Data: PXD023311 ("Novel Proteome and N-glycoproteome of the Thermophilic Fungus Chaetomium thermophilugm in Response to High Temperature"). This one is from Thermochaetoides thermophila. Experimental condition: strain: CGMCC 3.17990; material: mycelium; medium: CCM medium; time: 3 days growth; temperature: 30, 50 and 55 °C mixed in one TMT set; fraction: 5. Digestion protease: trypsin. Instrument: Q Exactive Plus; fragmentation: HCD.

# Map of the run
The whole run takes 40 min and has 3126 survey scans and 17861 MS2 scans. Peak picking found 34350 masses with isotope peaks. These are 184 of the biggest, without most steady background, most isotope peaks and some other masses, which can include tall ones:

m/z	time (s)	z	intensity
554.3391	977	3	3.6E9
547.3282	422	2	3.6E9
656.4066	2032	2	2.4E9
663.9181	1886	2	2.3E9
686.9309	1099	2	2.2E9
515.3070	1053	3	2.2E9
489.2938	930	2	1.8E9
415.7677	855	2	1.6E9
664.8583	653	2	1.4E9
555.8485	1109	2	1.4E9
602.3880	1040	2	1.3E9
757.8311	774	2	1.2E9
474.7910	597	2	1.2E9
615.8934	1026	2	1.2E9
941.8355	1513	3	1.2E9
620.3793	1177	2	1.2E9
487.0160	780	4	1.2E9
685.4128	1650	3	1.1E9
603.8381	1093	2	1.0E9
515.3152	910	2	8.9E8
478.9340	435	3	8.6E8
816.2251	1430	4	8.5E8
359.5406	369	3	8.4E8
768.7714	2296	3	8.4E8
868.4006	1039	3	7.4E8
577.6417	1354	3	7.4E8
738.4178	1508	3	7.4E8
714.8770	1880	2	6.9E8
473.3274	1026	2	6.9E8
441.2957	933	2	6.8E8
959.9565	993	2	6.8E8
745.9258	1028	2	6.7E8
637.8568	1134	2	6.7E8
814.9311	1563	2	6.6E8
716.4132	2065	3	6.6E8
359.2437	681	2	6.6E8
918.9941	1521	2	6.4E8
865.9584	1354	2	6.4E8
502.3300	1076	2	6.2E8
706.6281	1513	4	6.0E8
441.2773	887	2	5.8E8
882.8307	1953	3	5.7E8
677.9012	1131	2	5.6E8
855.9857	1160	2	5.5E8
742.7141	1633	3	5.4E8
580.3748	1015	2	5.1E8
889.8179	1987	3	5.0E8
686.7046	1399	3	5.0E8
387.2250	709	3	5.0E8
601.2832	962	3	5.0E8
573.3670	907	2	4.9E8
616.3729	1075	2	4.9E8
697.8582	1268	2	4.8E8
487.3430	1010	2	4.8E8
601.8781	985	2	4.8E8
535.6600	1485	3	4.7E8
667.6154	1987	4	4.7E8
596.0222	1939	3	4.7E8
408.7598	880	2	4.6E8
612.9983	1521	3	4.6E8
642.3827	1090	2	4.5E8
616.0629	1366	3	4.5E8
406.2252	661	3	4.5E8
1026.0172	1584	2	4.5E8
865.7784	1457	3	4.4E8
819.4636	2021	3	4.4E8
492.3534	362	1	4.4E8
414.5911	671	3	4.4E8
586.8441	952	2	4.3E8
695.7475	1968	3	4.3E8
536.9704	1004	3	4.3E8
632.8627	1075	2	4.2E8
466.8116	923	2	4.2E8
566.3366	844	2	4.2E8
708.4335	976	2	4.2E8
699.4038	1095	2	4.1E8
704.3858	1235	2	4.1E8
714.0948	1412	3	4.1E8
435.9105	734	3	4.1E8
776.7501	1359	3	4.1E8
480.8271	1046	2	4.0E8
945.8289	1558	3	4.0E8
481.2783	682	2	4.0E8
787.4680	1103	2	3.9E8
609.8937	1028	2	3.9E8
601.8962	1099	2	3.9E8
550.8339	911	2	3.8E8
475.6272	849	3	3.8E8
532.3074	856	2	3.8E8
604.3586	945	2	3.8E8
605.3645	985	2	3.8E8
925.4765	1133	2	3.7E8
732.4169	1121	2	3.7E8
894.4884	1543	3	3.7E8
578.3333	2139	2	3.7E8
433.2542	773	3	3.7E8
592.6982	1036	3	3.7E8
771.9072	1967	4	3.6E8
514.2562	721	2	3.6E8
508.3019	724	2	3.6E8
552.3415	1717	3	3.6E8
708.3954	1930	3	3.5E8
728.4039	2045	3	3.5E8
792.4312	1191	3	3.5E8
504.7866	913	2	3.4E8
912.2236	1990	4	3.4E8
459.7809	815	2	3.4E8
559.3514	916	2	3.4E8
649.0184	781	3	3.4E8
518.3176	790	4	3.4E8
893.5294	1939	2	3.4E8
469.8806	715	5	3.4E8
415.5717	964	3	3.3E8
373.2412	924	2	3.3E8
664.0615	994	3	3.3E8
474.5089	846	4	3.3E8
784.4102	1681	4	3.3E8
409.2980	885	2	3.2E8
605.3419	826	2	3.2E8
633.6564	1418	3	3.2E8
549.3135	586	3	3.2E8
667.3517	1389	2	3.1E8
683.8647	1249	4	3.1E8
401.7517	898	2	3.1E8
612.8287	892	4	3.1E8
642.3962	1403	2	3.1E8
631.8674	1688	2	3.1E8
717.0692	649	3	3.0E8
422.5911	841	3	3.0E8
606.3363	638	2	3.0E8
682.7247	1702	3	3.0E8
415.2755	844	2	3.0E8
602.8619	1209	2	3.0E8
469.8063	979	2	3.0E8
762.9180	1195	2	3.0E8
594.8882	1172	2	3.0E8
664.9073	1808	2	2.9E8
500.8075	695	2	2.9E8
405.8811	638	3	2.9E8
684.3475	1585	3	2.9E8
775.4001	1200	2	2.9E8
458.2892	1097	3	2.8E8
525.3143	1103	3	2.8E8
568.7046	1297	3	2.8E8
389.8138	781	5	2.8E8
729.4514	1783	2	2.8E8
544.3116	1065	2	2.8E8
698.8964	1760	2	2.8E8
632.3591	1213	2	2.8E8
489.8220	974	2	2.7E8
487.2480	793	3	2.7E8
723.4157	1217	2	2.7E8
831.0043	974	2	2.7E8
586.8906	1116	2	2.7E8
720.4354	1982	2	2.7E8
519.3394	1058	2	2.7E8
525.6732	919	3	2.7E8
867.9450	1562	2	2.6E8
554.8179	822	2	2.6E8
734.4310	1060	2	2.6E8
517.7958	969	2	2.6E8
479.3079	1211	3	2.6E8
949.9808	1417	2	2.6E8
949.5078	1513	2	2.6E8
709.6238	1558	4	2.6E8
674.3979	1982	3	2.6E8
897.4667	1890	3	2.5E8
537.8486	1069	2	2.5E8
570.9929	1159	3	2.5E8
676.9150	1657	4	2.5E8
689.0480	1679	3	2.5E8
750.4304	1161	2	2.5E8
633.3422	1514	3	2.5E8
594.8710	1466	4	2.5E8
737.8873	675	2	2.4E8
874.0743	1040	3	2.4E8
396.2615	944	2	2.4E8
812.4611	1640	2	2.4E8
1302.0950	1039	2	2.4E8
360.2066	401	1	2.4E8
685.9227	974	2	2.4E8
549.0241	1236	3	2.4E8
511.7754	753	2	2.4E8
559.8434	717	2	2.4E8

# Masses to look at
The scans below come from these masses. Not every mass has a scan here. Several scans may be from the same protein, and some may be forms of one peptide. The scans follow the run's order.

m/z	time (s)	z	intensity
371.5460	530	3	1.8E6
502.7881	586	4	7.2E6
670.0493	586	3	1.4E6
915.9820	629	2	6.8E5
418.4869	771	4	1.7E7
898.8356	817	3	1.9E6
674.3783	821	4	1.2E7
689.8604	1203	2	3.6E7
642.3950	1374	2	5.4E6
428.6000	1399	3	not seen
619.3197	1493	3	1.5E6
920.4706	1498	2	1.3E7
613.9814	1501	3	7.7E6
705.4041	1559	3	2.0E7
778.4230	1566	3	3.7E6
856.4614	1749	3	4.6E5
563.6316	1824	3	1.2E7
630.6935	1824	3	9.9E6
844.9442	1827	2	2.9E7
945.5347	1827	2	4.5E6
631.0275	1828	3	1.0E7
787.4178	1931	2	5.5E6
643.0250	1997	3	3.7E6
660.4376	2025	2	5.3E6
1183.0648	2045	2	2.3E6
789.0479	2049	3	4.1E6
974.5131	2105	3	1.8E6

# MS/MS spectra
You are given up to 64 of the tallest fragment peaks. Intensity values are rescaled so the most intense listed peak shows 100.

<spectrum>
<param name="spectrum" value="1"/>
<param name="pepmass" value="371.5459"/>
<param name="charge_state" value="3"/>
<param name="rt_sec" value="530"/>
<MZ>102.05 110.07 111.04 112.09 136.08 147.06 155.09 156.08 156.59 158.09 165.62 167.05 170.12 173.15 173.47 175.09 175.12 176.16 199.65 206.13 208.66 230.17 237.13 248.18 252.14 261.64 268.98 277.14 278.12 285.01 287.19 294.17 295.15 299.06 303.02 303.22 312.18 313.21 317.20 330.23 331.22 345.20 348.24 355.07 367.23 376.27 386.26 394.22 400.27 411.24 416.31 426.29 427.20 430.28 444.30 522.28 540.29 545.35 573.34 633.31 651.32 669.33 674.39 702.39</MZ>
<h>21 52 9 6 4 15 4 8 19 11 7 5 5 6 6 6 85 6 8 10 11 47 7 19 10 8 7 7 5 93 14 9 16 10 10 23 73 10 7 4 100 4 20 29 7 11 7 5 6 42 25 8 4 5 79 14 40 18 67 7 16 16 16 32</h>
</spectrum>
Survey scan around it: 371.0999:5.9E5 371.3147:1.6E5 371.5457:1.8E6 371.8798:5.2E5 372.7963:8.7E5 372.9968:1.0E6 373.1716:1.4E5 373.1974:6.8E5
Possible peptides: {"[TMT6plex]-TIEEVHR": 0.99}
From: Saccharopine dehydrogenase [NADP(+), L-glutamate-forming] (CTHT_0065790, G0SGC1, Chaetomium thermophilum)
Fragment ions: 102.05 [E immonium]; 110.07 [H immonium]; 112.09 [R-NH3 immonium]; 156.59 [y2^2]; 158.09 [y1-NH3]; 175.12 [y1]; 206.13 [y3^2]; 230.17 [whole tag]; 237.13 [VH internal]; 261.64 [y4-H2O^2]; 294.17 [y2-H2O]; 295.15 [y2-NH3]; 303.22 [a1]; 312.18 [y2]; 331.22 [b1]; 394.22 [y3-NH3]; 411.24 [y3]; 416.31 [a2]; 426.29 [b2-H2O]; 444.30 [b2]; 522.28 [y4-H2O]; 540.29 [y4]; 545.35 [a3]; 573.34 [b3]; 651.32 [y5-H2O]; 669.33 [y5]; 674.39 [a4]; 702.39 [b4]

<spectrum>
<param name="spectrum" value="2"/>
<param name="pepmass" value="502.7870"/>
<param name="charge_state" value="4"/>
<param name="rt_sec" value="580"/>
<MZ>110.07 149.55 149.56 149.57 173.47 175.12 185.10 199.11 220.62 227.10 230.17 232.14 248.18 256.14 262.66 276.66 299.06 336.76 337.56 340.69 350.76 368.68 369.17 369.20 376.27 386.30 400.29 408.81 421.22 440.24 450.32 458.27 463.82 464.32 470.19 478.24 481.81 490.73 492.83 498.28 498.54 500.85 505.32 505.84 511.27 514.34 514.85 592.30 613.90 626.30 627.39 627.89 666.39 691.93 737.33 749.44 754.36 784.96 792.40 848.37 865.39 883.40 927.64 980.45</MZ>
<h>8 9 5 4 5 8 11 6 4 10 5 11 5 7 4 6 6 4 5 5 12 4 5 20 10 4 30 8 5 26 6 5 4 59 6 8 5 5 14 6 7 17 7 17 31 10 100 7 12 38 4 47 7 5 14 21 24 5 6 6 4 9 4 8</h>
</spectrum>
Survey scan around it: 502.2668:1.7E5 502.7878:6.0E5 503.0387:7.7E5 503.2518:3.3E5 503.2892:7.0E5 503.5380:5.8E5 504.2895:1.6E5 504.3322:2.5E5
Possible peptides: {"[TMT6plex]-K[TMT6plex]IVQTPEQDAAHGR": 0.99}
From: Large ribosomal subunit protein uL29m (CTHT_0029680, G0S8F3, Chaetomium thermophilum)
Fragment ions: 110.07 [H immonium]; 175.12 [y1]; 185.10 [y3^2]; 199.11 [TP internal]; 220.62 [y4^2]; 227.10 [PE internal]; 230.17 [whole tag]; 232.14 [y2]; 256.14 [y5^2]; 350.76 [b2^2]; 368.68 [y7-H2O^2]; 369.17 [y7-NH3^2]; 369.20 [y3]; 400.29 [b3^2]; 440.24 [y4]; 464.32 [b4^2]; 470.19 [PEQD internal]; 490.73 [y9^2]; 498.28 [prec-H2O^4]; 498.54 [prec-NH3^4]; 505.84 [b5-H2O^2]; 511.27 [y5]; 514.85 [b5^2]; 626.30 [y6]; 627.89 [b7^2]; 691.93 [b8^2]; 737.33 [y7-NH3]; 749.44 [b9^2]; 754.36 [y7]; 784.96 [b10^2]; 865.39 [y8-H2O]; 883.40 [y8]; 927.64 [b4]; 980.45 [y9]

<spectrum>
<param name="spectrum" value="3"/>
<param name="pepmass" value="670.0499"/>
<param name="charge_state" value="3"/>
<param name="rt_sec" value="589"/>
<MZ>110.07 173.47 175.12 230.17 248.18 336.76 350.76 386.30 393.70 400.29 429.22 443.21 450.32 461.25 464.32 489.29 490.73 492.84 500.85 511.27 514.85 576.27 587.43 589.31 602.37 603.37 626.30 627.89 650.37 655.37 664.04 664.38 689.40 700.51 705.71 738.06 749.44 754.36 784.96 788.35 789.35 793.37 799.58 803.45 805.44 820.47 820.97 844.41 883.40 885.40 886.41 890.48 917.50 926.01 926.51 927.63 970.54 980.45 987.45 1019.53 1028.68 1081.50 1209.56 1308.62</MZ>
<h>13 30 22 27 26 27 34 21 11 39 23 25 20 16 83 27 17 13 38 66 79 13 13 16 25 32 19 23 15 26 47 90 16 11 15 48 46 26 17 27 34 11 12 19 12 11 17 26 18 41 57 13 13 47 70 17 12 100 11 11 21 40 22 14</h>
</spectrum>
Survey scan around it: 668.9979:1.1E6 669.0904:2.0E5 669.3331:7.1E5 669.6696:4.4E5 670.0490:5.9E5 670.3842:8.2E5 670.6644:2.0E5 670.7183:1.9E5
Same neutral mass as scan 2, at another charge and at about the same time. Recurring here: that scan's b10^2, y1, y5, y6, y7, y8, y9 and y9^2.
Possible peptides: {"[TMT6plex]-K[TMT6plex]IVQTPEQDAAHGR": 0.99}
From: Large ribosomal subunit protein uL29m (CTHT_0029680, G0S8F3, Chaetomium thermophilum)
Fragment ions: 110.07 [H immonium]; 175.12 [y1]; 230.17 [whole tag]; 350.76 [b2^2]; 400.29 [b3^2]; 464.32 [b4^2]; 490.73 [y9^2]; 511.27 [y5]; 514.85 [b5^2]; 587.43 [b1]; 626.30 [y6]; 627.89 [b7^2]; 664.04 [prec-H2O^3]; 664.38 [prec-NH3^3]; 700.51 [b2]; 749.44 [b9^2]; 754.36 [y7]; 784.96 [b10^2]; 799.58 [b3]; 820.47 [b11^2]; 820.97 [b11^2 isotope]; 883.40 [y8]; 927.63 [b4]; 980.45 [y9]; 1028.68 [b5]; 1081.50 [y10]; 1209.56 [y11]; 1308.62 [y12]
Another precursor seems to contribute: [TMT6plex]-STAISNSQTPPDDASQR (3+), giving 461.25 [y4]; 489.29 [b3]; 576.27 [y5]; 602.37 [b4]; 689.40 [b5]; 788.35 [y7]; 803.45 [b6]; 885.40 [y8]

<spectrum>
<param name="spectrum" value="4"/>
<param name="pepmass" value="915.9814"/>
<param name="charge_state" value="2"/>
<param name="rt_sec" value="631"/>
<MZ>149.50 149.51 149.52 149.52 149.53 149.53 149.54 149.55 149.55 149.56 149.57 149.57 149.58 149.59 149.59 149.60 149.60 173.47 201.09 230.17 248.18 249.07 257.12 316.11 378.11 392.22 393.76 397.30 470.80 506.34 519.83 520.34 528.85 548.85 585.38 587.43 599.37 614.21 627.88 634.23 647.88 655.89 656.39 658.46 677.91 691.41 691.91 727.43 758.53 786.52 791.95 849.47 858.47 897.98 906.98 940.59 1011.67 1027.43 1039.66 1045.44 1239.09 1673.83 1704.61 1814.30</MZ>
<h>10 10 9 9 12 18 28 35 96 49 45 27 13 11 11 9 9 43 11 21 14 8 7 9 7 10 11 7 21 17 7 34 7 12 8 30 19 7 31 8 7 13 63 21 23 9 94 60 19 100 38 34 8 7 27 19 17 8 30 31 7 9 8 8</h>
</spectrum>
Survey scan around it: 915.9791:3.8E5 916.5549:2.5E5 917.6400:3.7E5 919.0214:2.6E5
Possible peptides: none found

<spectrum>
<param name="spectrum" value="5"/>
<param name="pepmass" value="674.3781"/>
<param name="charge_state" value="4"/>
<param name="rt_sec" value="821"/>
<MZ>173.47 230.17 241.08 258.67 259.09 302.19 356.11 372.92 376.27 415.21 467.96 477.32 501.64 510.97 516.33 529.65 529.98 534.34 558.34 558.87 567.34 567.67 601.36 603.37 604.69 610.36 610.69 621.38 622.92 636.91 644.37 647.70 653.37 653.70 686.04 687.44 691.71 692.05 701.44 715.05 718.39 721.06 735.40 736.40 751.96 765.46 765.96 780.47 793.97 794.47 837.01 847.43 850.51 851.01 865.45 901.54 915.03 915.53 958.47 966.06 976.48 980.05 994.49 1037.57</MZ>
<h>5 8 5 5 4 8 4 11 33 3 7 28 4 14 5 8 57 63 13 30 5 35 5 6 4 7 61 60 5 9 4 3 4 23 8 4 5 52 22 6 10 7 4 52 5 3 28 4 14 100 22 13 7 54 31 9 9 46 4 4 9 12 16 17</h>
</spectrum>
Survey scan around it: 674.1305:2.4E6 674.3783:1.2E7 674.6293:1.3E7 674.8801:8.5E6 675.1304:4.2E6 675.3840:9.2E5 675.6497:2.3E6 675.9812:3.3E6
Possible peptides: {"[TMT6plex]-K[TMT6plex]K[TMT6plex]GDGVEEGLEEDSGTK[TMT6plex]": 0.99}
From: Uncharacterized protein (CTHT_0034280, G0S659, Chaetomium thermophilum)
Fragment ions: 230.17 [whole tag]; 241.08 [EE-H2O internal]; 258.67 [y3-H2O^2]; 259.09 [EE internal]; 302.19 [y4-H2O^2]; 372.92 [b4^3]; 376.27 [y1]; 467.96 [b7^3]; 477.32 [y2]; 510.97 [b8^3]; 516.33 [y3-H2O]; 529.98 [b9^3]; 534.34 [y3]; 558.87 [b4^2]; 567.67 [b10^3]; 603.37 [y4-H2O]; 610.69 [b11^3]; 621.38 [y4]; 636.91 [b6^2]; 653.70 [b12^3]; 692.05 [b13^3]; 701.44 [b7^2]; 718.39 [y5-H2O]; 721.06 [b14^3]; 736.40 [y5]; 765.96 [b8^2]; 794.47 [b9^2]; 847.43 [y6-H2O]; 851.01 [b10^2]; 865.45 [y6]; 915.53 [b11^2]; 976.48 [y7-H2O]; 980.05 [b12^2]; 994.49 [y7]; 1037.57 [b13^2]

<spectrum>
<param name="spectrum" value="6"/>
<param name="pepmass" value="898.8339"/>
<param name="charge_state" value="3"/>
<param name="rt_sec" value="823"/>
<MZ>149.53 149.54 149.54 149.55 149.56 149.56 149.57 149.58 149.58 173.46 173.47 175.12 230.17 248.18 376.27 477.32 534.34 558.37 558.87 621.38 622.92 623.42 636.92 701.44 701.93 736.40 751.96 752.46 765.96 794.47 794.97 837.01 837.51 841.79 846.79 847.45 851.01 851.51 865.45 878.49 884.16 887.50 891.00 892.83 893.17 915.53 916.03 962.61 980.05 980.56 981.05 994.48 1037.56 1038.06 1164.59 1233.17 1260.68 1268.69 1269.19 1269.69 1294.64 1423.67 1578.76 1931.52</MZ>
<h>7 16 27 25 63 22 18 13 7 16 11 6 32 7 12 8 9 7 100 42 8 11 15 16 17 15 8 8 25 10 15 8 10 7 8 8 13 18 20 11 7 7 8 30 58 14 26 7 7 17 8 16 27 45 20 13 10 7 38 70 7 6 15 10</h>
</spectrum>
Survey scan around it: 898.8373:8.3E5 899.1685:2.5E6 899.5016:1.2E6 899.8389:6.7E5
The same neutral mass as scan 5, in a different charge state and at about the same time. Shared peaks include that scan's b13^2, y1, y2, y3, y4, y5, y6 and y7.
Possible peptides: {"[TMT6plex]-K[TMT6plex]K[TMT6plex]GDGVEEGLEEDSGTK[TMT6plex]": 0.99}
From: Uncharacterized protein (CTHT_0034280, G0S659, Chaetomium thermophilum)
Fragment ions: 230.17 [whole tag]; 376.27 [y1]; 477.32 [y2]; 534.34 [y3]; 558.87 [b4^2]; 621.38 [y4]; 636.92 [b6^2]; 701.44 [b7^2]; 736.40 [y5]; 765.96 [b8^2]; 794.47 [b9^2]; 794.97 [b9^2 isotope]; 851.01 [b10^2]; 851.51 [b10^2 isotope]; 865.45 [y6]; 892.83 [prec-H2O^3]; 893.17 [prec-NH3^3]; 915.53 [b11^2]; 916.03 [b11^2 isotope]; 980.05 [b12^2]; 994.48 [y7]; 1037.56 [b13^2]; 1038.06 [b13^2 isotope]; 1164.59 [y9]; 1578.76 [y13]

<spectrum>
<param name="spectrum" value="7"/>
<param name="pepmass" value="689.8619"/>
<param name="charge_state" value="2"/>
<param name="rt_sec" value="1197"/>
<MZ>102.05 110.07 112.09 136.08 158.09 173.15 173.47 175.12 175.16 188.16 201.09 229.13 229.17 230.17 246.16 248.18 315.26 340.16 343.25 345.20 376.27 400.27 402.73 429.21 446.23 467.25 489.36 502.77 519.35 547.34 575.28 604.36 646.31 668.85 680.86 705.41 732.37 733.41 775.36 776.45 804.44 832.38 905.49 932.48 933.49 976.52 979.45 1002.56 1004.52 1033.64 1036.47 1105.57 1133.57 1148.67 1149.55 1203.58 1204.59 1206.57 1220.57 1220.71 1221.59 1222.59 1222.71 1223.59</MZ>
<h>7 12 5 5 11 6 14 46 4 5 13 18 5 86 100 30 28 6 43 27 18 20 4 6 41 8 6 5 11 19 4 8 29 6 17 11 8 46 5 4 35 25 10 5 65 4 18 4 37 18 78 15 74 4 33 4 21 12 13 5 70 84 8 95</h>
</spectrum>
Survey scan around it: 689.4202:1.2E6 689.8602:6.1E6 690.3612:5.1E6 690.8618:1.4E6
Possible peptides: {"[TMT6plex]-LGFGEAEAEAR": 0.99}
From: Large ribosomal subunit protein uL29m (CTHT_0029680, G0S8F3, Chaetomium thermophilum)
Fragment ions: 102.05 [E immonium]; 112.09 [R-NH3 immonium]; 158.09 [y1-NH3]; 175.12 [y1]; 201.09 [EA internal]; 229.13 [y2-NH3]; 230.17 [whole tag]; 246.16 [y2]; 315.26 [a1]; 343.25 [b1]; 400.27 [b2]; 429.21 [y4-NH3]; 446.23 [y4]; 519.35 [a3]; 547.34 [b3]; 575.28 [y5]; 604.36 [b4]; 646.31 [y6]; 680.86 [prec-H2O^2]; 705.41 [a5]; 733.41 [b5]; 775.36 [y7]; 776.45 [a6]; 804.44 [b6]; 832.38 [y8]; 905.49 [a7]; 933.49 [b7]; 976.52 [a8]; 979.45 [y9]; 1004.52 [b8]; 1036.47 [y10]; 1105.57 [a9]; 1133.57 [b9]

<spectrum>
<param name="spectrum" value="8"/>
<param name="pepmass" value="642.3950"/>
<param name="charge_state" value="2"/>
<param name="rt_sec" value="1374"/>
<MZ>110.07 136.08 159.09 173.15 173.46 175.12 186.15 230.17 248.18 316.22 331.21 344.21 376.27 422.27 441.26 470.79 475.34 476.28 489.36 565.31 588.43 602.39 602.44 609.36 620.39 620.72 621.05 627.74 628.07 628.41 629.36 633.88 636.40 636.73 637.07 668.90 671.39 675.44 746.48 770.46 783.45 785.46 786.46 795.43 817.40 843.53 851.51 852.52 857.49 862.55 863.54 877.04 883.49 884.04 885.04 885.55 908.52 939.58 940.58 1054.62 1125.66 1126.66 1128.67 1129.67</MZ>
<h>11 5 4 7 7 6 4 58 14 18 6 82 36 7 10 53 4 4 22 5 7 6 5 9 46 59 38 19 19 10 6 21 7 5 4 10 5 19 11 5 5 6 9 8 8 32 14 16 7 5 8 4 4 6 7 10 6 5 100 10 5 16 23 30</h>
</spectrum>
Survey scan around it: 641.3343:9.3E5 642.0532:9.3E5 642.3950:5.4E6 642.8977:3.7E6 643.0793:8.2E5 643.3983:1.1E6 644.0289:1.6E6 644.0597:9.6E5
Possible peptides: {"[TMT6plex]-NPPAWLK[TMT6plex]": 0.99}
From: 40S ribosomal protein S13-like protein (CTHT_0003530, G0RZM9, Chaetomium thermophilum)
Fragment ions: 159.09 [W immonium]; 230.17 [whole tag]; 316.22 [a1]; 344.21 [b1]; 376.27 [y1]; 422.27 [y5^2]; 441.26 [b2]; 470.79 [y6^2]; 489.36 [y2]; 565.31 [PPAWL internal]; 609.36 [b4]; 633.88 [prec-NH3^2]; 675.44 [y3]; 746.48 [y4]; 795.43 [b5]; 843.53 [y5]; 908.52 [b6]; 940.58 [y6]

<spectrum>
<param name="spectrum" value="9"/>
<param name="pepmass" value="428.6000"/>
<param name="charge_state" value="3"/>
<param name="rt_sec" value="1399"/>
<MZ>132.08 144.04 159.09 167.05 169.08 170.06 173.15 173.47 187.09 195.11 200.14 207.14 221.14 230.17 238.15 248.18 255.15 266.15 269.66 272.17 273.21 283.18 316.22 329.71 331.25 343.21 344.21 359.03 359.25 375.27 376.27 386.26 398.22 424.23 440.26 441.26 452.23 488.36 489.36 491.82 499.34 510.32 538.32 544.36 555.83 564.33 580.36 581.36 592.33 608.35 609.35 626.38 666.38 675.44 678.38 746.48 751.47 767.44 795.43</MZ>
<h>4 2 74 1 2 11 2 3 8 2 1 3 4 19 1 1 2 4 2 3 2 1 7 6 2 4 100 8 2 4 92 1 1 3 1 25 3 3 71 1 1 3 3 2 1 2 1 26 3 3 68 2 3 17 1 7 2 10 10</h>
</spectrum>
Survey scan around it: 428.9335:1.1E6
The same neutral mass as scan 8, in a different charge state and at about the same time. Recurring here: scan 8's b1, b2, b4, b5, y1, y2, y3 and y4.
Possible peptides: {"[TMT6plex]-NPPAWLK[TMT6plex]": 0.99}
From: 40S ribosomal protein S13-like protein (CTHT_0003530, G0RZM9, Chaetomium thermophilum)
Fragment ions: 159.09 [W immonium]; 195.11 [PP internal]; 230.17 [whole tag]; 266.15 [PPA internal]; 316.22 [a1]; 329.71 [y3-NH3^2]; 344.21 [b1]; 359.25 [y1-NH3]; 376.27 [y1]; 424.23 [b2-NH3]; 441.26 [b2]; 452.23 [PPAW internal]; 489.36 [y2]; 510.32 [a3]; 538.32 [b3]; 581.36 [a4]; 592.33 [b4-NH3]; 609.35 [b4]; 675.44 [y3]; 746.48 [y4]; 767.44 [a5]; 795.43 [b5]

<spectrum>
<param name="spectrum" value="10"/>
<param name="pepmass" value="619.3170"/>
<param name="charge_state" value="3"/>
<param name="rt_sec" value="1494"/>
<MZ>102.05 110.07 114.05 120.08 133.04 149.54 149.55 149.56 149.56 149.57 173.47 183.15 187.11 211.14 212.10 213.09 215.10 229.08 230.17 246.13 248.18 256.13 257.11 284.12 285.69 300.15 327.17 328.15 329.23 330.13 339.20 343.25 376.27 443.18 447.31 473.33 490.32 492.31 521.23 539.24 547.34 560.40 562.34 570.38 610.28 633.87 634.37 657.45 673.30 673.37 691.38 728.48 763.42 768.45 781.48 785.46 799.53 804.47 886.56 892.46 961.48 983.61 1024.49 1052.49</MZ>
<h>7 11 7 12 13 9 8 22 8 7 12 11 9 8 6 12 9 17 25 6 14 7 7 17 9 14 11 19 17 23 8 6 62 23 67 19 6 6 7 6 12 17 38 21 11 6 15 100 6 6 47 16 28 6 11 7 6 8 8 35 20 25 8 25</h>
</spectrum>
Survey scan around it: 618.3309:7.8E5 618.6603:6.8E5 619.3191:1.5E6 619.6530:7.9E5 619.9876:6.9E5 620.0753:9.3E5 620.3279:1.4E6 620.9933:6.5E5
Possible peptides: {"[Acetyl]-ADVDM[Oxidation]PDAPSAAPLAK[TMT6plex]": 0.90}
From: Zinc finger RING-H2-type domain-containing protein (CTHT_0023610, G0S503, Chaetomium thermophilum)
Fragment ions: 114.05 [b1]; 229.08 [b2]; 230.17 [whole tag]; 256.13 [APS internal]; 284.12 [PDA internal]; 300.15 [a3]; 327.17 [APSA internal]; 328.15 [b3]; 329.23 [y4^2]; 330.13 [DVD internal]; 376.27 [y1]; 443.18 [b4]; 447.31 [y2]; 492.31 [y8^2]; 539.24 [PDAPSA internal]; 560.40 [y3]; 633.87 [y11^2]; 657.45 [y4]; 728.48 [y5]; 799.53 [y6]; 886.56 [y7]; 983.61 [y8]

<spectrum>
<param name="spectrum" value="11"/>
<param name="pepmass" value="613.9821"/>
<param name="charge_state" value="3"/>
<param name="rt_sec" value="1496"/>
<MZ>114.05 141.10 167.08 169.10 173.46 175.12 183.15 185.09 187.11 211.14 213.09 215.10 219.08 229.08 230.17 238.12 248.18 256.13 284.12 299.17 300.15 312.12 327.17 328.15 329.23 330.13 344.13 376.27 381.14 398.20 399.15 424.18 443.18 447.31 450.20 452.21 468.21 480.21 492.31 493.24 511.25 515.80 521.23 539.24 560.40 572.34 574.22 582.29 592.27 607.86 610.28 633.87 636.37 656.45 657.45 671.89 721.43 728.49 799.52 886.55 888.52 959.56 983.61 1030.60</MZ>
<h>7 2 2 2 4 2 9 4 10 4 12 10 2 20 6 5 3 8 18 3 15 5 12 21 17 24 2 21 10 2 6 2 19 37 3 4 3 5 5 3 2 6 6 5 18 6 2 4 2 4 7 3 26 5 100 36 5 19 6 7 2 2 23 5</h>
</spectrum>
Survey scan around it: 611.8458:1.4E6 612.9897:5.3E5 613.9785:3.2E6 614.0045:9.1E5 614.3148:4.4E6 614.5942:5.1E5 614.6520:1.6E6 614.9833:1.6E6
Relative to scan 10, this peptide measures about 16.00 Da lighter. Shared peaks include scan 10's y4, y4^2, y5, y6, y7, y8, y8^2 and y11^2.
Possible peptides: {"[Acetyl]-ADVDMPDAPSAAPLAK[TMT6plex]": 0.99}
From: Zinc finger RING-H2-type domain-containing protein (CTHT_0023610, G0S503, Chaetomium thermophilum)
Fragment ions: 114.05 [b1]; 141.10 [AP-CO internal]; 167.08 [PS-H2O internal]; 169.10 [AP internal]; 183.15 [PL-CO internal]; 185.09 [PS internal]; 187.11 [DV-CO internal]; 211.14 [PL internal]; 213.09 [PD internal]; 215.10 [DV internal]; 229.08 [b2]; 230.17 [whole tag]; 238.12 [APS-H2O internal]; 256.13 [APS internal]; 284.12 [PDA internal]; 300.15 [a3]; 327.17 [APSA internal]; 328.15 [b3]; 329.23 [y4^2]; 330.13 [DVD internal]; 344.13 [DMP internal]; 376.27 [y1]; 443.18 [b4]; 447.31 [y2]; 468.21 [PDAPS internal]; 492.31 [y8^2]; 539.24 [PDAPSA internal]; 560.40 [y3]; 574.22 [b5]; 633.87 [y11^2]; 657.45 [y4]; 728.49 [y5]; 799.52 [y6]; 886.55 [y7]; 983.61 [y8]

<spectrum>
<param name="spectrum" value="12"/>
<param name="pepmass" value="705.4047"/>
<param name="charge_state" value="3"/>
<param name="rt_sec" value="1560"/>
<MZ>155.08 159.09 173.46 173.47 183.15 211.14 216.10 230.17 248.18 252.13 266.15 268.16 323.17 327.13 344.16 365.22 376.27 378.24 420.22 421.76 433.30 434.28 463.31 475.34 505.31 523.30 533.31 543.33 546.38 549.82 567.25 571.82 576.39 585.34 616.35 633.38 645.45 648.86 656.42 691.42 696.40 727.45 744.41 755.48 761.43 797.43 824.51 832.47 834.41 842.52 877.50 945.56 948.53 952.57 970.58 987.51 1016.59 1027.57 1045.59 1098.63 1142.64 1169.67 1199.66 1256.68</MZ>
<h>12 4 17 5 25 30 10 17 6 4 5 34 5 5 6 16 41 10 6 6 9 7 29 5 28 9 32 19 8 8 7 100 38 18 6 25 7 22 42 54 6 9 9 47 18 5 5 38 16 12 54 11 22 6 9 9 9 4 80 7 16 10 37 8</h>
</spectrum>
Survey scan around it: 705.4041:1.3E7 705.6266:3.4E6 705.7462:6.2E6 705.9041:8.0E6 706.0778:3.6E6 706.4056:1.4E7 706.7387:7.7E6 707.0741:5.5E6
Possible peptides: {"[TMT6plex]-LAEIVSQQAIAQQEK[TMT6plex]": 0.90}
From: Putative myosin MYO2 protein (CTHT_0028070, G0S7G6, Chaetomium thermophilum)
Fragment ions: 230.17 [whole tag]; 344.16 [SQQ internal]; 376.27 [y1]; 505.31 [y2]; 543.33 [b3]; 616.35 [y3-NH3]; 633.38 [y3]; 656.42 [b4]; 744.41 [y4-NH3]; 755.48 [b5]; 761.43 [y4]; 824.51 [b6-H2O]; 832.47 [y5]; 842.52 [b6]; 945.56 [y6]; 952.57 [b7-H2O]; 970.58 [b7]; 1016.59 [y7]; 1098.63 [b8]; 1169.67 [b9]

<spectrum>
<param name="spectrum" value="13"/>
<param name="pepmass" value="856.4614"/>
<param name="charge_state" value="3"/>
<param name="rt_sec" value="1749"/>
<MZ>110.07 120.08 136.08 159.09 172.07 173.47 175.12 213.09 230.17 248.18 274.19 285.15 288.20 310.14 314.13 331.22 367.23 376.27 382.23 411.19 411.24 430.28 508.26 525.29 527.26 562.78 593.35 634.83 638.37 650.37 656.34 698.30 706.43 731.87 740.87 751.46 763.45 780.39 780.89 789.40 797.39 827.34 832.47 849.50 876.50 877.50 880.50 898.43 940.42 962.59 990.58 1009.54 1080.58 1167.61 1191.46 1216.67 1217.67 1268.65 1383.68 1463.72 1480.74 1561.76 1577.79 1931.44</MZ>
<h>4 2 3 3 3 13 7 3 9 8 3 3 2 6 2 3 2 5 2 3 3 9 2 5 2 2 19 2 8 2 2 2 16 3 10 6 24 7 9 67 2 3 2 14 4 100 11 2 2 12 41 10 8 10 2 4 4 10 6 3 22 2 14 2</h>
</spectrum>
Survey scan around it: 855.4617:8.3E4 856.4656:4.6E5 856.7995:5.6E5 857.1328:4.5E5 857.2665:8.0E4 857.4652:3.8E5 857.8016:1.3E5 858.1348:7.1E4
Possible peptides: {"[TMT6plex]-TVYLGNIPPDTSAEEILNHVR": 0.99}
From: RNA recognition motif-containing protein (CTHT_0069940, G0SHG5, Chaetomium thermophilum)
Fragment ions: 110.07 [H immonium]; 136.08 [Y immonium]; 172.07 [GN internal]; 175.12 [y1]; 213.09 [PD internal]; 230.17 [whole tag]; 274.19 [y2]; 285.15 [LGN internal]; 310.14 [PPD internal]; 314.13 [PDT internal]; 331.22 [b1]; 411.19 [PPDT internal]; 411.24 [y3]; 430.28 [b2]; 508.26 [y4-NH3]; 525.29 [y4]; 593.35 [b3]; 634.83 [y11^2]; 638.37 [y5]; 706.43 [b4]; 731.87 [y13-H2O^2]; 740.87 [y13^2]; 751.46 [y6]; 763.45 [b5]; 780.39 [y14-H2O^2]; 780.89 [y14-NH3^2]; 789.40 [y14^2]; 849.50 [a6]; 877.50 [b6]; 880.50 [y7]; 962.59 [a7]; 990.58 [b7]; 1009.54 [y8]; 1080.58 [y9]; 1167.61 [y10]; 1268.65 [y11]; 1383.68 [y12]; 1463.72 [y13-NH3]; 1480.74 [y13]; 1577.79 [y14]

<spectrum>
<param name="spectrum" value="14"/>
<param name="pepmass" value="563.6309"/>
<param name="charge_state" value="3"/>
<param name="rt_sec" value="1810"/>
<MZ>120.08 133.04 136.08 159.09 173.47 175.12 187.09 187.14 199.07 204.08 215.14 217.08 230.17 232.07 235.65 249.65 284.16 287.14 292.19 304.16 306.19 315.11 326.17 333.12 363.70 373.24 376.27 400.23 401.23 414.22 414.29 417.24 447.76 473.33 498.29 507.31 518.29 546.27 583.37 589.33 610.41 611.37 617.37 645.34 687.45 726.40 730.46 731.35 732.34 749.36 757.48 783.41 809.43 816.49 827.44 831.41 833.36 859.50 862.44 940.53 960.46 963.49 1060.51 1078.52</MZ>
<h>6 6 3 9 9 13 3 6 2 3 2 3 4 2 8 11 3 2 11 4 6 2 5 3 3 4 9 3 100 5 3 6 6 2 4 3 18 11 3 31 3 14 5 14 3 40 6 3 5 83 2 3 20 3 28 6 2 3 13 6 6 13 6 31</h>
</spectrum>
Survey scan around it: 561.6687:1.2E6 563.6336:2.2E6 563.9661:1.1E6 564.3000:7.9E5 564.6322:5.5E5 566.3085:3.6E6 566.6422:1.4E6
Possible peptides: {"[TMT6plex]-GNPLDTLC[Carbamidomethyl]ATLER": 0.99}
From: Saccharopine dehydrogenase [NADP(+), L-glutamate-forming] (CTHT_0065790, G0SGC1, Chaetomium thermophilum)
Fragment ions: 133.04 [C(cam) immonium]; 175.12 [y1]; 187.14 [TL-CO internal]; 199.07 [DT-H2O internal]; 204.08 [C[Carbamidomethyl]A-CO internal]; 215.14 [TL internal]; 217.08 [DT internal]; 230.17 [whole tag]; 232.07 [C[Carbamidomethyl]A internal]; 287.14 [y2-NH3]; 304.16 [y2]; 315.11 [C[Carbamidomethyl]AT-H2O internal]; 326.17 [PLD internal]; 333.12 [C[Carbamidomethyl]AT internal]; 373.24 [a2]; 401.23 [b2]; 417.24 [y3]; 498.29 [b3]; 518.29 [y4]; 583.37 [a4]; 589.33 [y5]; 611.37 [b4]; 726.40 [b5]; 731.35 [y6-H2O]; 732.34 [y6-NH3]; 749.36 [y6]; 809.43 [b6-H2O]; 827.44 [b6]; 862.44 [y7]; 940.53 [b7]; 963.49 [y8]; 1060.51 [y9-H2O]; 1078.52 [y9]

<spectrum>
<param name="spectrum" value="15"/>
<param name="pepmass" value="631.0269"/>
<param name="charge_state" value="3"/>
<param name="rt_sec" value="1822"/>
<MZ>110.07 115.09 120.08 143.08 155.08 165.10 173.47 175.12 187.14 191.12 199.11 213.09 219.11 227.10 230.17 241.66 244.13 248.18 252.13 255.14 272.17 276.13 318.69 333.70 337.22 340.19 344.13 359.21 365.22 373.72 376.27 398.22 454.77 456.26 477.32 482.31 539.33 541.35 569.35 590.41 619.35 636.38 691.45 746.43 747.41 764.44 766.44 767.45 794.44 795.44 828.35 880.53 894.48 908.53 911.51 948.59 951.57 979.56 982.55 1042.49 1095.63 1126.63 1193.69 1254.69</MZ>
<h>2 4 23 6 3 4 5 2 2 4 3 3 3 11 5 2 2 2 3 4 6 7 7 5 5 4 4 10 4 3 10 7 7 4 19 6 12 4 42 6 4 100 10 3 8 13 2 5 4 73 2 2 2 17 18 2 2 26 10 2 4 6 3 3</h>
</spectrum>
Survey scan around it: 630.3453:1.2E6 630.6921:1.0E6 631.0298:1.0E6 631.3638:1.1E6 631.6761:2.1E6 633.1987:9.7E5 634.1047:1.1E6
Possible peptides: {"[TMT6plex]-EPLPELAFQPGPLPR at M+1": 0.99}
From: Putative calcium ion binding protein (CTHT_0015240, G0S1Y0, Chaetomium thermophilum)
Fragment ions: 120.08 [F immonium]; 155.08 [PG internal]; 175.12 [y1]; 191.12 [AF-CO internal]; 199.11 [PE-CO internal]; 219.11 [AF internal]; 227.10 [PE internal]; 230.17 [whole tag]; 241.66 [y4^2]; 252.13 [PGP internal]; 255.14 [y2-NH3]; 272.17 [y2]; 276.13 [FQ internal]; 318.69 [y6^2]; 340.19 [LPE internal]; 359.21 [b1]; 365.22 [PGPL internal]; 456.26 [b2]; 482.31 [y4]; 539.33 [y5]; 541.35 [a3]; 569.35 [b3]; 619.35 [y6-NH3]; 636.38 [y6]; 747.41 [y7-NH3]; 764.44 [y7]; 766.44 [y14^2]; 767.45 [a5]; 795.44 [b5]; 880.53 [a6]; 894.48 [y8-NH3]; 908.53 [b6]; 911.51 [y8]; 951.57 [a7]; 979.56 [b7]; 982.55 [y9]; 1095.63 [y10]; 1126.63 [b8]; 1254.69 [b9]

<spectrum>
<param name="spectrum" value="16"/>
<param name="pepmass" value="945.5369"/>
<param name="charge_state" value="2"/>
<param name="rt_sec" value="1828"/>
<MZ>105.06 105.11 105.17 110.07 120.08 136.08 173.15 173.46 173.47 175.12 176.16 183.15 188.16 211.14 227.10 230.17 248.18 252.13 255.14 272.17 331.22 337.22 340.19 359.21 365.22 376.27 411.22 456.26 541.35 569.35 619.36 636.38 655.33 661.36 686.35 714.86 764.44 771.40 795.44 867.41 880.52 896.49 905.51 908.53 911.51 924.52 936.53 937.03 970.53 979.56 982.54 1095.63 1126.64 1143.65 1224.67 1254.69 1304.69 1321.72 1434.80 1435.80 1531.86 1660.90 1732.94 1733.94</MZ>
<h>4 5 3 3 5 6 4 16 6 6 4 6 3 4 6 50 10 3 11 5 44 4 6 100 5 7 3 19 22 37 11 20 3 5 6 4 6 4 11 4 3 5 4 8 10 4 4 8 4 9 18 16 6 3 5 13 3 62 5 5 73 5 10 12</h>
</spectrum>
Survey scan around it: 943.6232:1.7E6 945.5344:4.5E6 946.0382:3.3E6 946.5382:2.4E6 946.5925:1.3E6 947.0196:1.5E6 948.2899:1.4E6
Possible peptides: {"[TMT6plex]-EPLPELAFQPGPLPR": 0.99}
From: Putative calcium ion binding protein (CTHT_0015240, G0S1Y0, Chaetomium thermophilum)
Fragment ions: 120.08 [F immonium]; 175.12 [y1]; 183.15 [PL-CO internal]; 211.14 [PL internal]; 227.10 [PE internal]; 230.17 [whole tag]; 252.13 [PGP internal]; 255.14 [y2-NH3]; 272.17 [y2]; 331.22 [a1]; 340.19 [LPE internal]; 359.21 [b1]; 365.22 [PGPL internal]; 411.22 [PELA internal]; 456.26 [b2]; 541.35 [a3]; 569.35 [b3]; 619.36 [y6-NH3]; 636.38 [y6]; 661.36 [y12^2]; 686.35 [PELAFQ internal]; 764.44 [y7]; 795.44 [b5]; 908.53 [b6]; 911.51 [y8]; 936.53 [prec-H2O^2]; 937.03 [prec-NH3^2]; 979.56 [b7]; 982.54 [y9]; 1095.63 [y10]; 1126.64 [b8]; 1224.67 [y11]; 1254.69 [b9]; 1304.69 [y12-NH3]; 1321.72 [y12]; 1434.80 [y13]; 1435.80 [y13 isotope]; 1531.86 [y14]

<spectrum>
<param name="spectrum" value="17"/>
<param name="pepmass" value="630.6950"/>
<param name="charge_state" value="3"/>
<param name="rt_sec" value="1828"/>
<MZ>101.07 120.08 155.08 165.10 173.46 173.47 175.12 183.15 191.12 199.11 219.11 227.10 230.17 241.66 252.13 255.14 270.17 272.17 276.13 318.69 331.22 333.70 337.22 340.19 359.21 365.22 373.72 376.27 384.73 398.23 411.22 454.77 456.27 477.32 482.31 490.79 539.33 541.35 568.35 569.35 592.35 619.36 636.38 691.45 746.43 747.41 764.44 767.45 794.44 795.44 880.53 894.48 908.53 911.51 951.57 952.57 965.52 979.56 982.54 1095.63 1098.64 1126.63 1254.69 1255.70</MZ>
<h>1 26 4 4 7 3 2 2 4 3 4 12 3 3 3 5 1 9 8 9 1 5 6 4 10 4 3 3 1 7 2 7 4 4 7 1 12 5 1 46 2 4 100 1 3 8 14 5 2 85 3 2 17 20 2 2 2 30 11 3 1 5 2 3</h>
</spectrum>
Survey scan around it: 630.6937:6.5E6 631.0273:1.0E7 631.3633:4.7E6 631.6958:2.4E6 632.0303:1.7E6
The same neutral mass as scan 16, in a different charge state and at about the same time. The peaks in common include scan 16's b9, y1, y2, y6, y7, y8, y9 and y10.
Possible peptides: {"[TMT6plex]-EPLPELAFQPGPLPR": 0.99}
From: Putative calcium ion binding protein (CTHT_0015240, G0S1Y0, Chaetomium thermophilum)
Fragment ions: 101.07 [Q immonium]; 120.08 [F immonium]; 155.08 [PG internal]; 175.12 [y1]; 191.12 [AF-CO internal]; 199.11 [PE-CO internal]; 219.11 [AF internal]; 227.10 [PE internal]; 230.17 [whole tag]; 241.66 [y4^2]; 252.13 [PGP internal]; 255.14 [y2-NH3]; 270.17 [y5^2]; 272.17 [y2]; 276.13 [FQ internal]; 318.69 [y6^2]; 331.22 [a1]; 340.19 [LPE internal]; 359.21 [b1]; 365.22 [PGPL internal]; 411.22 [PELA internal]; 456.27 [b2]; 482.31 [y4]; 539.33 [y5]; 541.35 [a3]; 569.35 [b3]; 619.36 [y6-NH3]; 636.38 [y6]; 747.41 [y7-NH3]; 764.44 [y7]; 767.45 [a5]; 795.44 [b5]; 880.53 [a6]; 894.48 [y8-NH3]; 908.53 [b6]; 911.51 [y8]; 951.57 [a7]; 952.57 [a7 isotope]; 965.52 [y9-NH3]; 979.56 [b7]; 982.54 [y9]; 1095.63 [y10]; 1098.64 [a8]; 1126.63 [b8]; 1254.69 [b9]; 1255.70 [b9 isotope]

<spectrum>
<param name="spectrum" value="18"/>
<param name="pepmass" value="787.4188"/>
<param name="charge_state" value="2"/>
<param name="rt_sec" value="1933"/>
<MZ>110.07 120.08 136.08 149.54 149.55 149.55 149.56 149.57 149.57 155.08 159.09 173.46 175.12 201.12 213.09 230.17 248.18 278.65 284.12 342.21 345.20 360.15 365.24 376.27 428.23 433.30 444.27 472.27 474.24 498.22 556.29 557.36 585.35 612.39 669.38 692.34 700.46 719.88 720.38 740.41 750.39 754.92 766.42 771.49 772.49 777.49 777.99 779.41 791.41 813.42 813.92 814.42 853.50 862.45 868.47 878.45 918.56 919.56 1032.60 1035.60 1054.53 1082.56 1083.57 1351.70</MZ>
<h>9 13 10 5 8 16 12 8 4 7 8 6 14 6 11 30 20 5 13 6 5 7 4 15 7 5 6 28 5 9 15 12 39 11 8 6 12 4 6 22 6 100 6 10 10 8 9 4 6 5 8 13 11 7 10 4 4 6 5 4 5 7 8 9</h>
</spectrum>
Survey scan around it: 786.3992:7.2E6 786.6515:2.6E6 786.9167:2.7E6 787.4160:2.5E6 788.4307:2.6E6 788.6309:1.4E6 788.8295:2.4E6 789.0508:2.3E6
Possible peptides: {"[TMT6plex]-DEFAVAM[Oxidation]YLIR at M+1": 0.80}
From: Putative calcium ion binding protein (CTHT_0015240, G0S1Y0, Chaetomium thermophilum), if the peptide is right
Fragment ions: 120.08 [F immonium]; 136.08 [Y immonium]; 175.12 [y1]; 230.17 [whole tag]; 345.20 [b1]; 474.24 [b2]; 692.34 [b4]; 754.92 [prec-CH4SO^2]; 791.41 [b5]; 862.45 [b6]; 1035.60 [y9-CH4SO]; 1082.56 [y9-NH3]; 1083.57 [y9-NH3 isotope]

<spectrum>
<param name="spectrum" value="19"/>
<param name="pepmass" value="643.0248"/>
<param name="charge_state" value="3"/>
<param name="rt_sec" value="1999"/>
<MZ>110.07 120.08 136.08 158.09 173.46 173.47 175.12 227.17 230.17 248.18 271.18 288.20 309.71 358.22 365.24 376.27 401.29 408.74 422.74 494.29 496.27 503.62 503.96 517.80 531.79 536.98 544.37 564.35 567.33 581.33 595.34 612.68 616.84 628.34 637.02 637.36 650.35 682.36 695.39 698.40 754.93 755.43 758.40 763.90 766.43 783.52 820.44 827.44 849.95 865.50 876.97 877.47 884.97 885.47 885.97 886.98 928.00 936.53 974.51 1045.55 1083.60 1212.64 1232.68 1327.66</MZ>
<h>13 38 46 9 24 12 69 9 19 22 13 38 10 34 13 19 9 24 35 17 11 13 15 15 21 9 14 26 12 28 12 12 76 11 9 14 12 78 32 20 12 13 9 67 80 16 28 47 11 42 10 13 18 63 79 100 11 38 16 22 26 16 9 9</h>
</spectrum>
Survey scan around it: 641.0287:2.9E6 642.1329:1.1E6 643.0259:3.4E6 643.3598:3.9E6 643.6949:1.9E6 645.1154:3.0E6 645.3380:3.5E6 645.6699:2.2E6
Possible peptides: {"[TMT6plex]-LTRDEFAVAMYLIR": 0.99}
From: Putative calcium ion binding protein (CTHT_0015240, G0S1Y0, Chaetomium thermophilum)
Fragment ions: 120.08 [F immonium]; 136.08 [Y immonium]; 158.09 [y1-NH3]; 175.12 [y1]; 227.17 [LI internal]; 230.17 [whole tag]; 271.18 [y2-NH3]; 288.20 [y2]; 358.22 [b4^2]; 401.29 [y3]; 422.74 [b5^2]; 496.27 [b6^2]; 531.79 [b7^2]; 564.35 [y4]; 581.33 [b8^2]; 616.84 [b9^2]; 637.02 [prec-H2O^3]; 637.36 [prec-H2O^3 isotope]; 682.36 [b10^2]; 695.39 [y5]; 698.40 [b4-NH3]; 763.90 [b11^2]; 766.43 [y6]; 820.44 [b12^2]; 827.44 [b5-NH3]; 865.50 [y7]; 876.97 [b13^2]; 877.47 [b13^2 isotope]; 936.53 [y8]; 974.51 [b6-NH3]; 1045.55 [b7-NH3]; 1083.60 [y9]; 1212.64 [y10]; 1232.68 [b9]; 1327.66 [y11]

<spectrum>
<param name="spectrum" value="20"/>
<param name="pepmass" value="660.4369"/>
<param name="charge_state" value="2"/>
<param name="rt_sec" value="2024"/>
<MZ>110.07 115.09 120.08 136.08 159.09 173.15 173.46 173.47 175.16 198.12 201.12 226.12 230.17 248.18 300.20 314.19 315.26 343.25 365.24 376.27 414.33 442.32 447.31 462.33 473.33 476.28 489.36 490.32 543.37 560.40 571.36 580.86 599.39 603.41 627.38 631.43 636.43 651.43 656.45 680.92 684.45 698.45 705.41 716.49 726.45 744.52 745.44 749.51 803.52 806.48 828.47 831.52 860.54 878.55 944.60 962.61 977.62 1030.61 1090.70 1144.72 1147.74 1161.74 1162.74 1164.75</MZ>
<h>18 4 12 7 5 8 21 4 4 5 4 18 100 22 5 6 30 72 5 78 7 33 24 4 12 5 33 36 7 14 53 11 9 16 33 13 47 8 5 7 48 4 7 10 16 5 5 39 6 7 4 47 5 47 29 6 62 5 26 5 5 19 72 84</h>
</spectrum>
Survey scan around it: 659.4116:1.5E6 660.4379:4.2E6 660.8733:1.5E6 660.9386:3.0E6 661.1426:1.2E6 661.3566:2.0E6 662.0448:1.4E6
Possible peptides: {"[TMT6plex]-LVELFIK[TMT6plex]": 0.99}
From: CNH domain-containing protein (CTHT_0004950, G0RY05, Chaetomium thermophilum)
Fragment ions: 120.08 [F immonium]; 230.17 [whole tag]; 315.26 [a1]; 343.25 [b1]; 376.27 [y1]; 414.33 [a2]; 442.32 [b2]; 489.36 [y2]; 543.37 [a3]; 571.36 [b3]; 636.43 [y3]; 651.43 [prec-H2O^2]; 656.45 [a4]; 684.45 [b4]; 749.51 [y4]; 803.52 [a5]; 831.52 [b5]; 860.54 [y5-H2O]; 878.55 [y5]; 944.60 [b6]; 977.62 [y6]

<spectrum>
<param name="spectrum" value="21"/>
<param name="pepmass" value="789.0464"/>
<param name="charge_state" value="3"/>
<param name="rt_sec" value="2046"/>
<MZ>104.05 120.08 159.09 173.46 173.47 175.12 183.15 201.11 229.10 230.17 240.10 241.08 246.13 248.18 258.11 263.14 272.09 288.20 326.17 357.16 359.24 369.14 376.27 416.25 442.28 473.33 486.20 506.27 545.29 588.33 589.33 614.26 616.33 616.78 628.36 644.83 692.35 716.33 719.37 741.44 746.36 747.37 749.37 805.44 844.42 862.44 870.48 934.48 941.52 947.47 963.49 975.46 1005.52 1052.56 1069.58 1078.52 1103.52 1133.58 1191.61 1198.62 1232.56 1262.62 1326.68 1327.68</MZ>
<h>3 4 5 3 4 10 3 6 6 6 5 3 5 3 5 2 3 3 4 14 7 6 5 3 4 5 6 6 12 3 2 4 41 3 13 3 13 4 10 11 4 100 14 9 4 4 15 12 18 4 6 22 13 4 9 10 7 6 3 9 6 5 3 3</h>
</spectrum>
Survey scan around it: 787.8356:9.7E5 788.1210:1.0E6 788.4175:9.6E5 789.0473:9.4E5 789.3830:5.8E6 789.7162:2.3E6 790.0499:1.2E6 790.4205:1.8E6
Possible peptides: {"[TMT6plex]-WEAMPMQEQAELWM[Oxidation]ALR": 0.99}
From: Cytochrome c oxidase polypeptide V (CTHT_0001220, G0RZ05, Chaetomium thermophilum)
Fragment ions: 104.05 [M immonium]; 159.09 [W immonium]; 175.12 [y1]; 201.11 [MP-CO internal]; 229.10 [MP internal]; 230.17 [whole tag]; 240.10 [QE-H2O internal]; 258.11 [QE internal]; 288.20 [y2]; 357.16 [PMQ internal]; 359.24 [y3]; 416.25 [b1]; 442.28 [y4-CH4SO]; 486.20 [PMQE internal]; 506.27 [y4]; 545.29 [b2]; 588.33 [a3]; 614.26 [PMQEQ internal]; 616.33 [b3]; 628.36 [y5-CH4SO]; 692.35 [y5]; 719.37 [a4]; 741.44 [y6-CH4SO]; 747.37 [b4]; 805.44 [y6]; 844.42 [b5]; 870.48 [y7-CH4SO]; 934.48 [y7]; 941.52 [y8-CH4SO]; 947.47 [a6]; 975.46 [b6]; 1005.52 [y8]; 1069.58 [y9-CH4SO]; 1103.52 [b7]; 1133.58 [y9]; 1198.62 [y10-CH4SO]; 1232.56 [b8]; 1262.62 [y10]; 1326.68 [y11-CH4SO]; 1327.68 [y11-CH4SO isotope]

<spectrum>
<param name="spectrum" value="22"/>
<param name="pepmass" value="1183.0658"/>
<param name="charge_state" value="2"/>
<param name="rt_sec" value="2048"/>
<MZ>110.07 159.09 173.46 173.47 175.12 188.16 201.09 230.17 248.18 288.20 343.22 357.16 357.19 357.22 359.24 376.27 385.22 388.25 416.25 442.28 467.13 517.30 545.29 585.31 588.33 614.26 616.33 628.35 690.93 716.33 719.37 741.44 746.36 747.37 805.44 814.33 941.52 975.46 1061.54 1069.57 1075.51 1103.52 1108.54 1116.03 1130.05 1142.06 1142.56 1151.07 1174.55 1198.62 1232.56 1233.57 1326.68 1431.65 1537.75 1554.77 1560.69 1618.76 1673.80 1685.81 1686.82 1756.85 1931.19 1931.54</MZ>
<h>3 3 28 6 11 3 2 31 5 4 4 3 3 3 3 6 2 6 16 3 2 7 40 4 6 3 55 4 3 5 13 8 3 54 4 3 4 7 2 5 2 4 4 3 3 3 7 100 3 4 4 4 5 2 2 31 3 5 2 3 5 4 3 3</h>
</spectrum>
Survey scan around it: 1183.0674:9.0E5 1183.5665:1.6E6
Same neutral mass as scan 21, in a different charge state and at about the same time. The peaks in common include that scan's b4, b6, b7, b8, y1, y2, y3 and y6.
Possible peptides: {"[TMT6plex]-WEAMPMQEQAELWM[Oxidation]ALR": 0.99}
From: Cytochrome c oxidase polypeptide V (CTHT_0001220, G0RZ05, Chaetomium thermophilum)
Fragment ions: 159.09 [W immonium]; 175.12 [y1]; 201.09 [EA internal]; 230.17 [whole tag]; 288.20 [y2]; 357.16 [PMQ internal]; 359.24 [y3]; 388.25 [a1]; 416.25 [b1]; 442.28 [y4-CH4SO]; 517.30 [a2]; 545.29 [b2]; 588.33 [a3]; 614.26 [PMQEQ internal]; 616.33 [b3]; 628.35 [y5-CH4SO]; 719.37 [a4]; 741.44 [y6-CH4SO]; 747.37 [b4]; 805.44 [y6]; 941.52 [y8-CH4SO]; 975.46 [b6]; 1069.57 [y9-CH4SO]; 1103.52 [b7]; 1151.07 [prec-CH4SO^2]; 1174.55 [prec-NH3^2]; 1198.62 [y10-CH4SO]; 1232.56 [b8]; 1233.57 [b8 isotope]; 1326.68 [y11-CH4SO]; 1431.65 [b10]; 1554.77 [y13-CH4SO]; 1560.69 [b11]; 1618.76 [y13]; 1685.81 [y14-CH4SO]; 1686.82 [y14-CH4SO isotope]; 1756.85 [y15-CH4SO]

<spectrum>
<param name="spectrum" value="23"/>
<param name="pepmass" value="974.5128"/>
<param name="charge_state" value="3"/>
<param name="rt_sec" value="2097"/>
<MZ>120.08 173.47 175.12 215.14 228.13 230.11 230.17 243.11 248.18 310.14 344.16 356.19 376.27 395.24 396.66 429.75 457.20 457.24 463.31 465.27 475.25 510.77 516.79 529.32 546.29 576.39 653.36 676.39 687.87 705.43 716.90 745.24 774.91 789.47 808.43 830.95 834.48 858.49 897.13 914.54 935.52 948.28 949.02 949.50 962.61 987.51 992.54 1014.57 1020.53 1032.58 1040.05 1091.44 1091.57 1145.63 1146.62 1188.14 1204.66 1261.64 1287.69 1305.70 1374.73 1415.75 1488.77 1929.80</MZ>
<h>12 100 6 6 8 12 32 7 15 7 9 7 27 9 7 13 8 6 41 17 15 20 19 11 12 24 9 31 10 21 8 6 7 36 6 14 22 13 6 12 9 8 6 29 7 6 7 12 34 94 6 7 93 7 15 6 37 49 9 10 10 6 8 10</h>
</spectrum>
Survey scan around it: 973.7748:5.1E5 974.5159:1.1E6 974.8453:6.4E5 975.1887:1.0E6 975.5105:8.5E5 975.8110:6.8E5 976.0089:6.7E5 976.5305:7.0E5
Possible peptides: no peptide assigned

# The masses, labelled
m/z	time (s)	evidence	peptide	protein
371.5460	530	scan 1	[TMT6plex]-TIEEVHR	Saccharopine dehydrogenase [NADP(+), L-glutamate-forming] (G0SGC1)
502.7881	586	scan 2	[TMT6plex]-K[TMT6plex]IVQTPEQDAAHGR	Large ribosomal subunit protein uL29m (G0S8F3)
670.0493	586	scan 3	[TMT6plex]-K[TMT6plex]IVQTPEQDAAHGR	Large ribosomal subunit protein uL29m (G0S8F3)
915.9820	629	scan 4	not assigned	-
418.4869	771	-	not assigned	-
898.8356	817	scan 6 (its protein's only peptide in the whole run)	[TMT6plex]-K[TMT6plex]K[TMT6plex]GDGVEEGLEEDSGTK[TMT6plex]	Uncharacterized protein (G0S659) (rests on one peptide)
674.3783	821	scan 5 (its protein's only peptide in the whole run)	[TMT6plex]-K[TMT6plex]K[TMT6plex]GDGVEEGLEEDSGTK[TMT6plex]	Uncharacterized protein (G0S659) (rests on one peptide)
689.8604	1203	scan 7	[TMT6plex]-LGFGEAEAEAR	Large ribosomal subunit protein uL29m (G0S8F3)
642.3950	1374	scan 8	[TMT6plex]-NPPAWLK[TMT6plex]	40S ribosomal protein S13-like protein (G0RZM9)
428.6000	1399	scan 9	[TMT6plex]-NPPAWLK[TMT6plex]	40S ribosomal protein S13-like protein (G0RZM9)
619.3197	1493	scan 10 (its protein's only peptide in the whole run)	[Acetyl]-ADVDM[Oxidation]PDAPSAAPLAK[TMT6plex]	Zinc finger RING-H2-type domain-containing protein (G0S503) (rests on one peptide)
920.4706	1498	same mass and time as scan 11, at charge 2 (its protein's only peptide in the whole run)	[Acetyl]-ADVDMPDAPSAAPLAK[TMT6plex]	Zinc finger RING-H2-type domain-containing protein (G0S503) (rests on one peptide)
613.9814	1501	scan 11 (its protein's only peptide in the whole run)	[Acetyl]-ADVDMPDAPSAAPLAK[TMT6plex]	Zinc finger RING-H2-type domain-containing protein (G0S503) (rests on one peptide)
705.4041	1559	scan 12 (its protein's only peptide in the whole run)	[TMT6plex]-LAEIVSQQAIAQQEK[TMT6plex]	Putative myosin MYO2 protein (G0S7G6) (rests on one peptide)
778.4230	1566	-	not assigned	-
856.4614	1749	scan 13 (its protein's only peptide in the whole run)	[TMT6plex]-TVYLGNIPPDTSAEEILNHVR	RNA recognition motif-containing protein (G0SHG5) (rests on one peptide)
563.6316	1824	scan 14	[TMT6plex]-GNPLDTLC[Carbamidomethyl]ATLER	Saccharopine dehydrogenase [NADP(+), L-glutamate-forming] (G0SGC1)
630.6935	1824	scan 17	[TMT6plex]-EPLPELAFQPGPLPR	Putative calcium ion binding protein (G0S1Y0)
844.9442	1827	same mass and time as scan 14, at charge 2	[TMT6plex]-GNPLDTLC[Carbamidomethyl]ATLER	Saccharopine dehydrogenase [NADP(+), L-glutamate-forming] (G0SGC1)
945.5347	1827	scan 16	[TMT6plex]-EPLPELAFQPGPLPR	Putative calcium ion binding protein (G0S1Y0)
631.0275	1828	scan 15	[TMT6plex]-EPLPELAFQPGPLPR at M+1	Putative calcium ion binding protein (G0S1Y0)
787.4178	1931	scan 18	[TMT6plex]-DEFAVAM[Oxidation]YLIR at M+1 (uncertain)	Putative calcium ion binding protein (G0S1Y0), if the peptide is right
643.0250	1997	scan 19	[TMT6plex]-LTRDEFAVAMYLIR	Putative calcium ion binding protein (G0S1Y0)
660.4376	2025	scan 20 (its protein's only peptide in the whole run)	[TMT6plex]-LVELFIK[TMT6plex]	CNH domain-containing protein (G0RY05) (rests on one peptide)
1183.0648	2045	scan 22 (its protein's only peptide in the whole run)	[TMT6plex]-WEAMPMQEQAELWM[Oxidation]ALR	Cytochrome c oxidase polypeptide V (G0RZ05) (rests on one peptide)
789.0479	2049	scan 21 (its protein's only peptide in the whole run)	[TMT6plex]-WEAMPMQEQAELWM[Oxidation]ALR	Cytochrome c oxidase polypeptide V (G0RZ05) (rests on one peptide)
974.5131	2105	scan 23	not assigned	-

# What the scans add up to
- Scans 1 and 14: 2 peptides of Saccharopine dehydrogenase [NADP(+), L-glutamate-forming] (CTHT_0065790, G0SGC1, Chaetomium thermophilum). These scans cover residues 140-146 and 337-349 of its 450 residues.
- Scans 2, 3 and 7: 2 peptides of Large ribosomal subunit protein uL29m (CTHT_0029680, G0S8F3, Chaetomium thermophilum). These scans cover residues 122-135 and 176-186 of its 281 residues.
- Scans 15, 16, 17 and 19: 2 peptides of Putative calcium ion binding protein (CTHT_0015240, G0S1Y0, Chaetomium thermophilum). These scans cover residues 92-106 and 348-361 of its 1274 residues. Scan 18 may belong here too.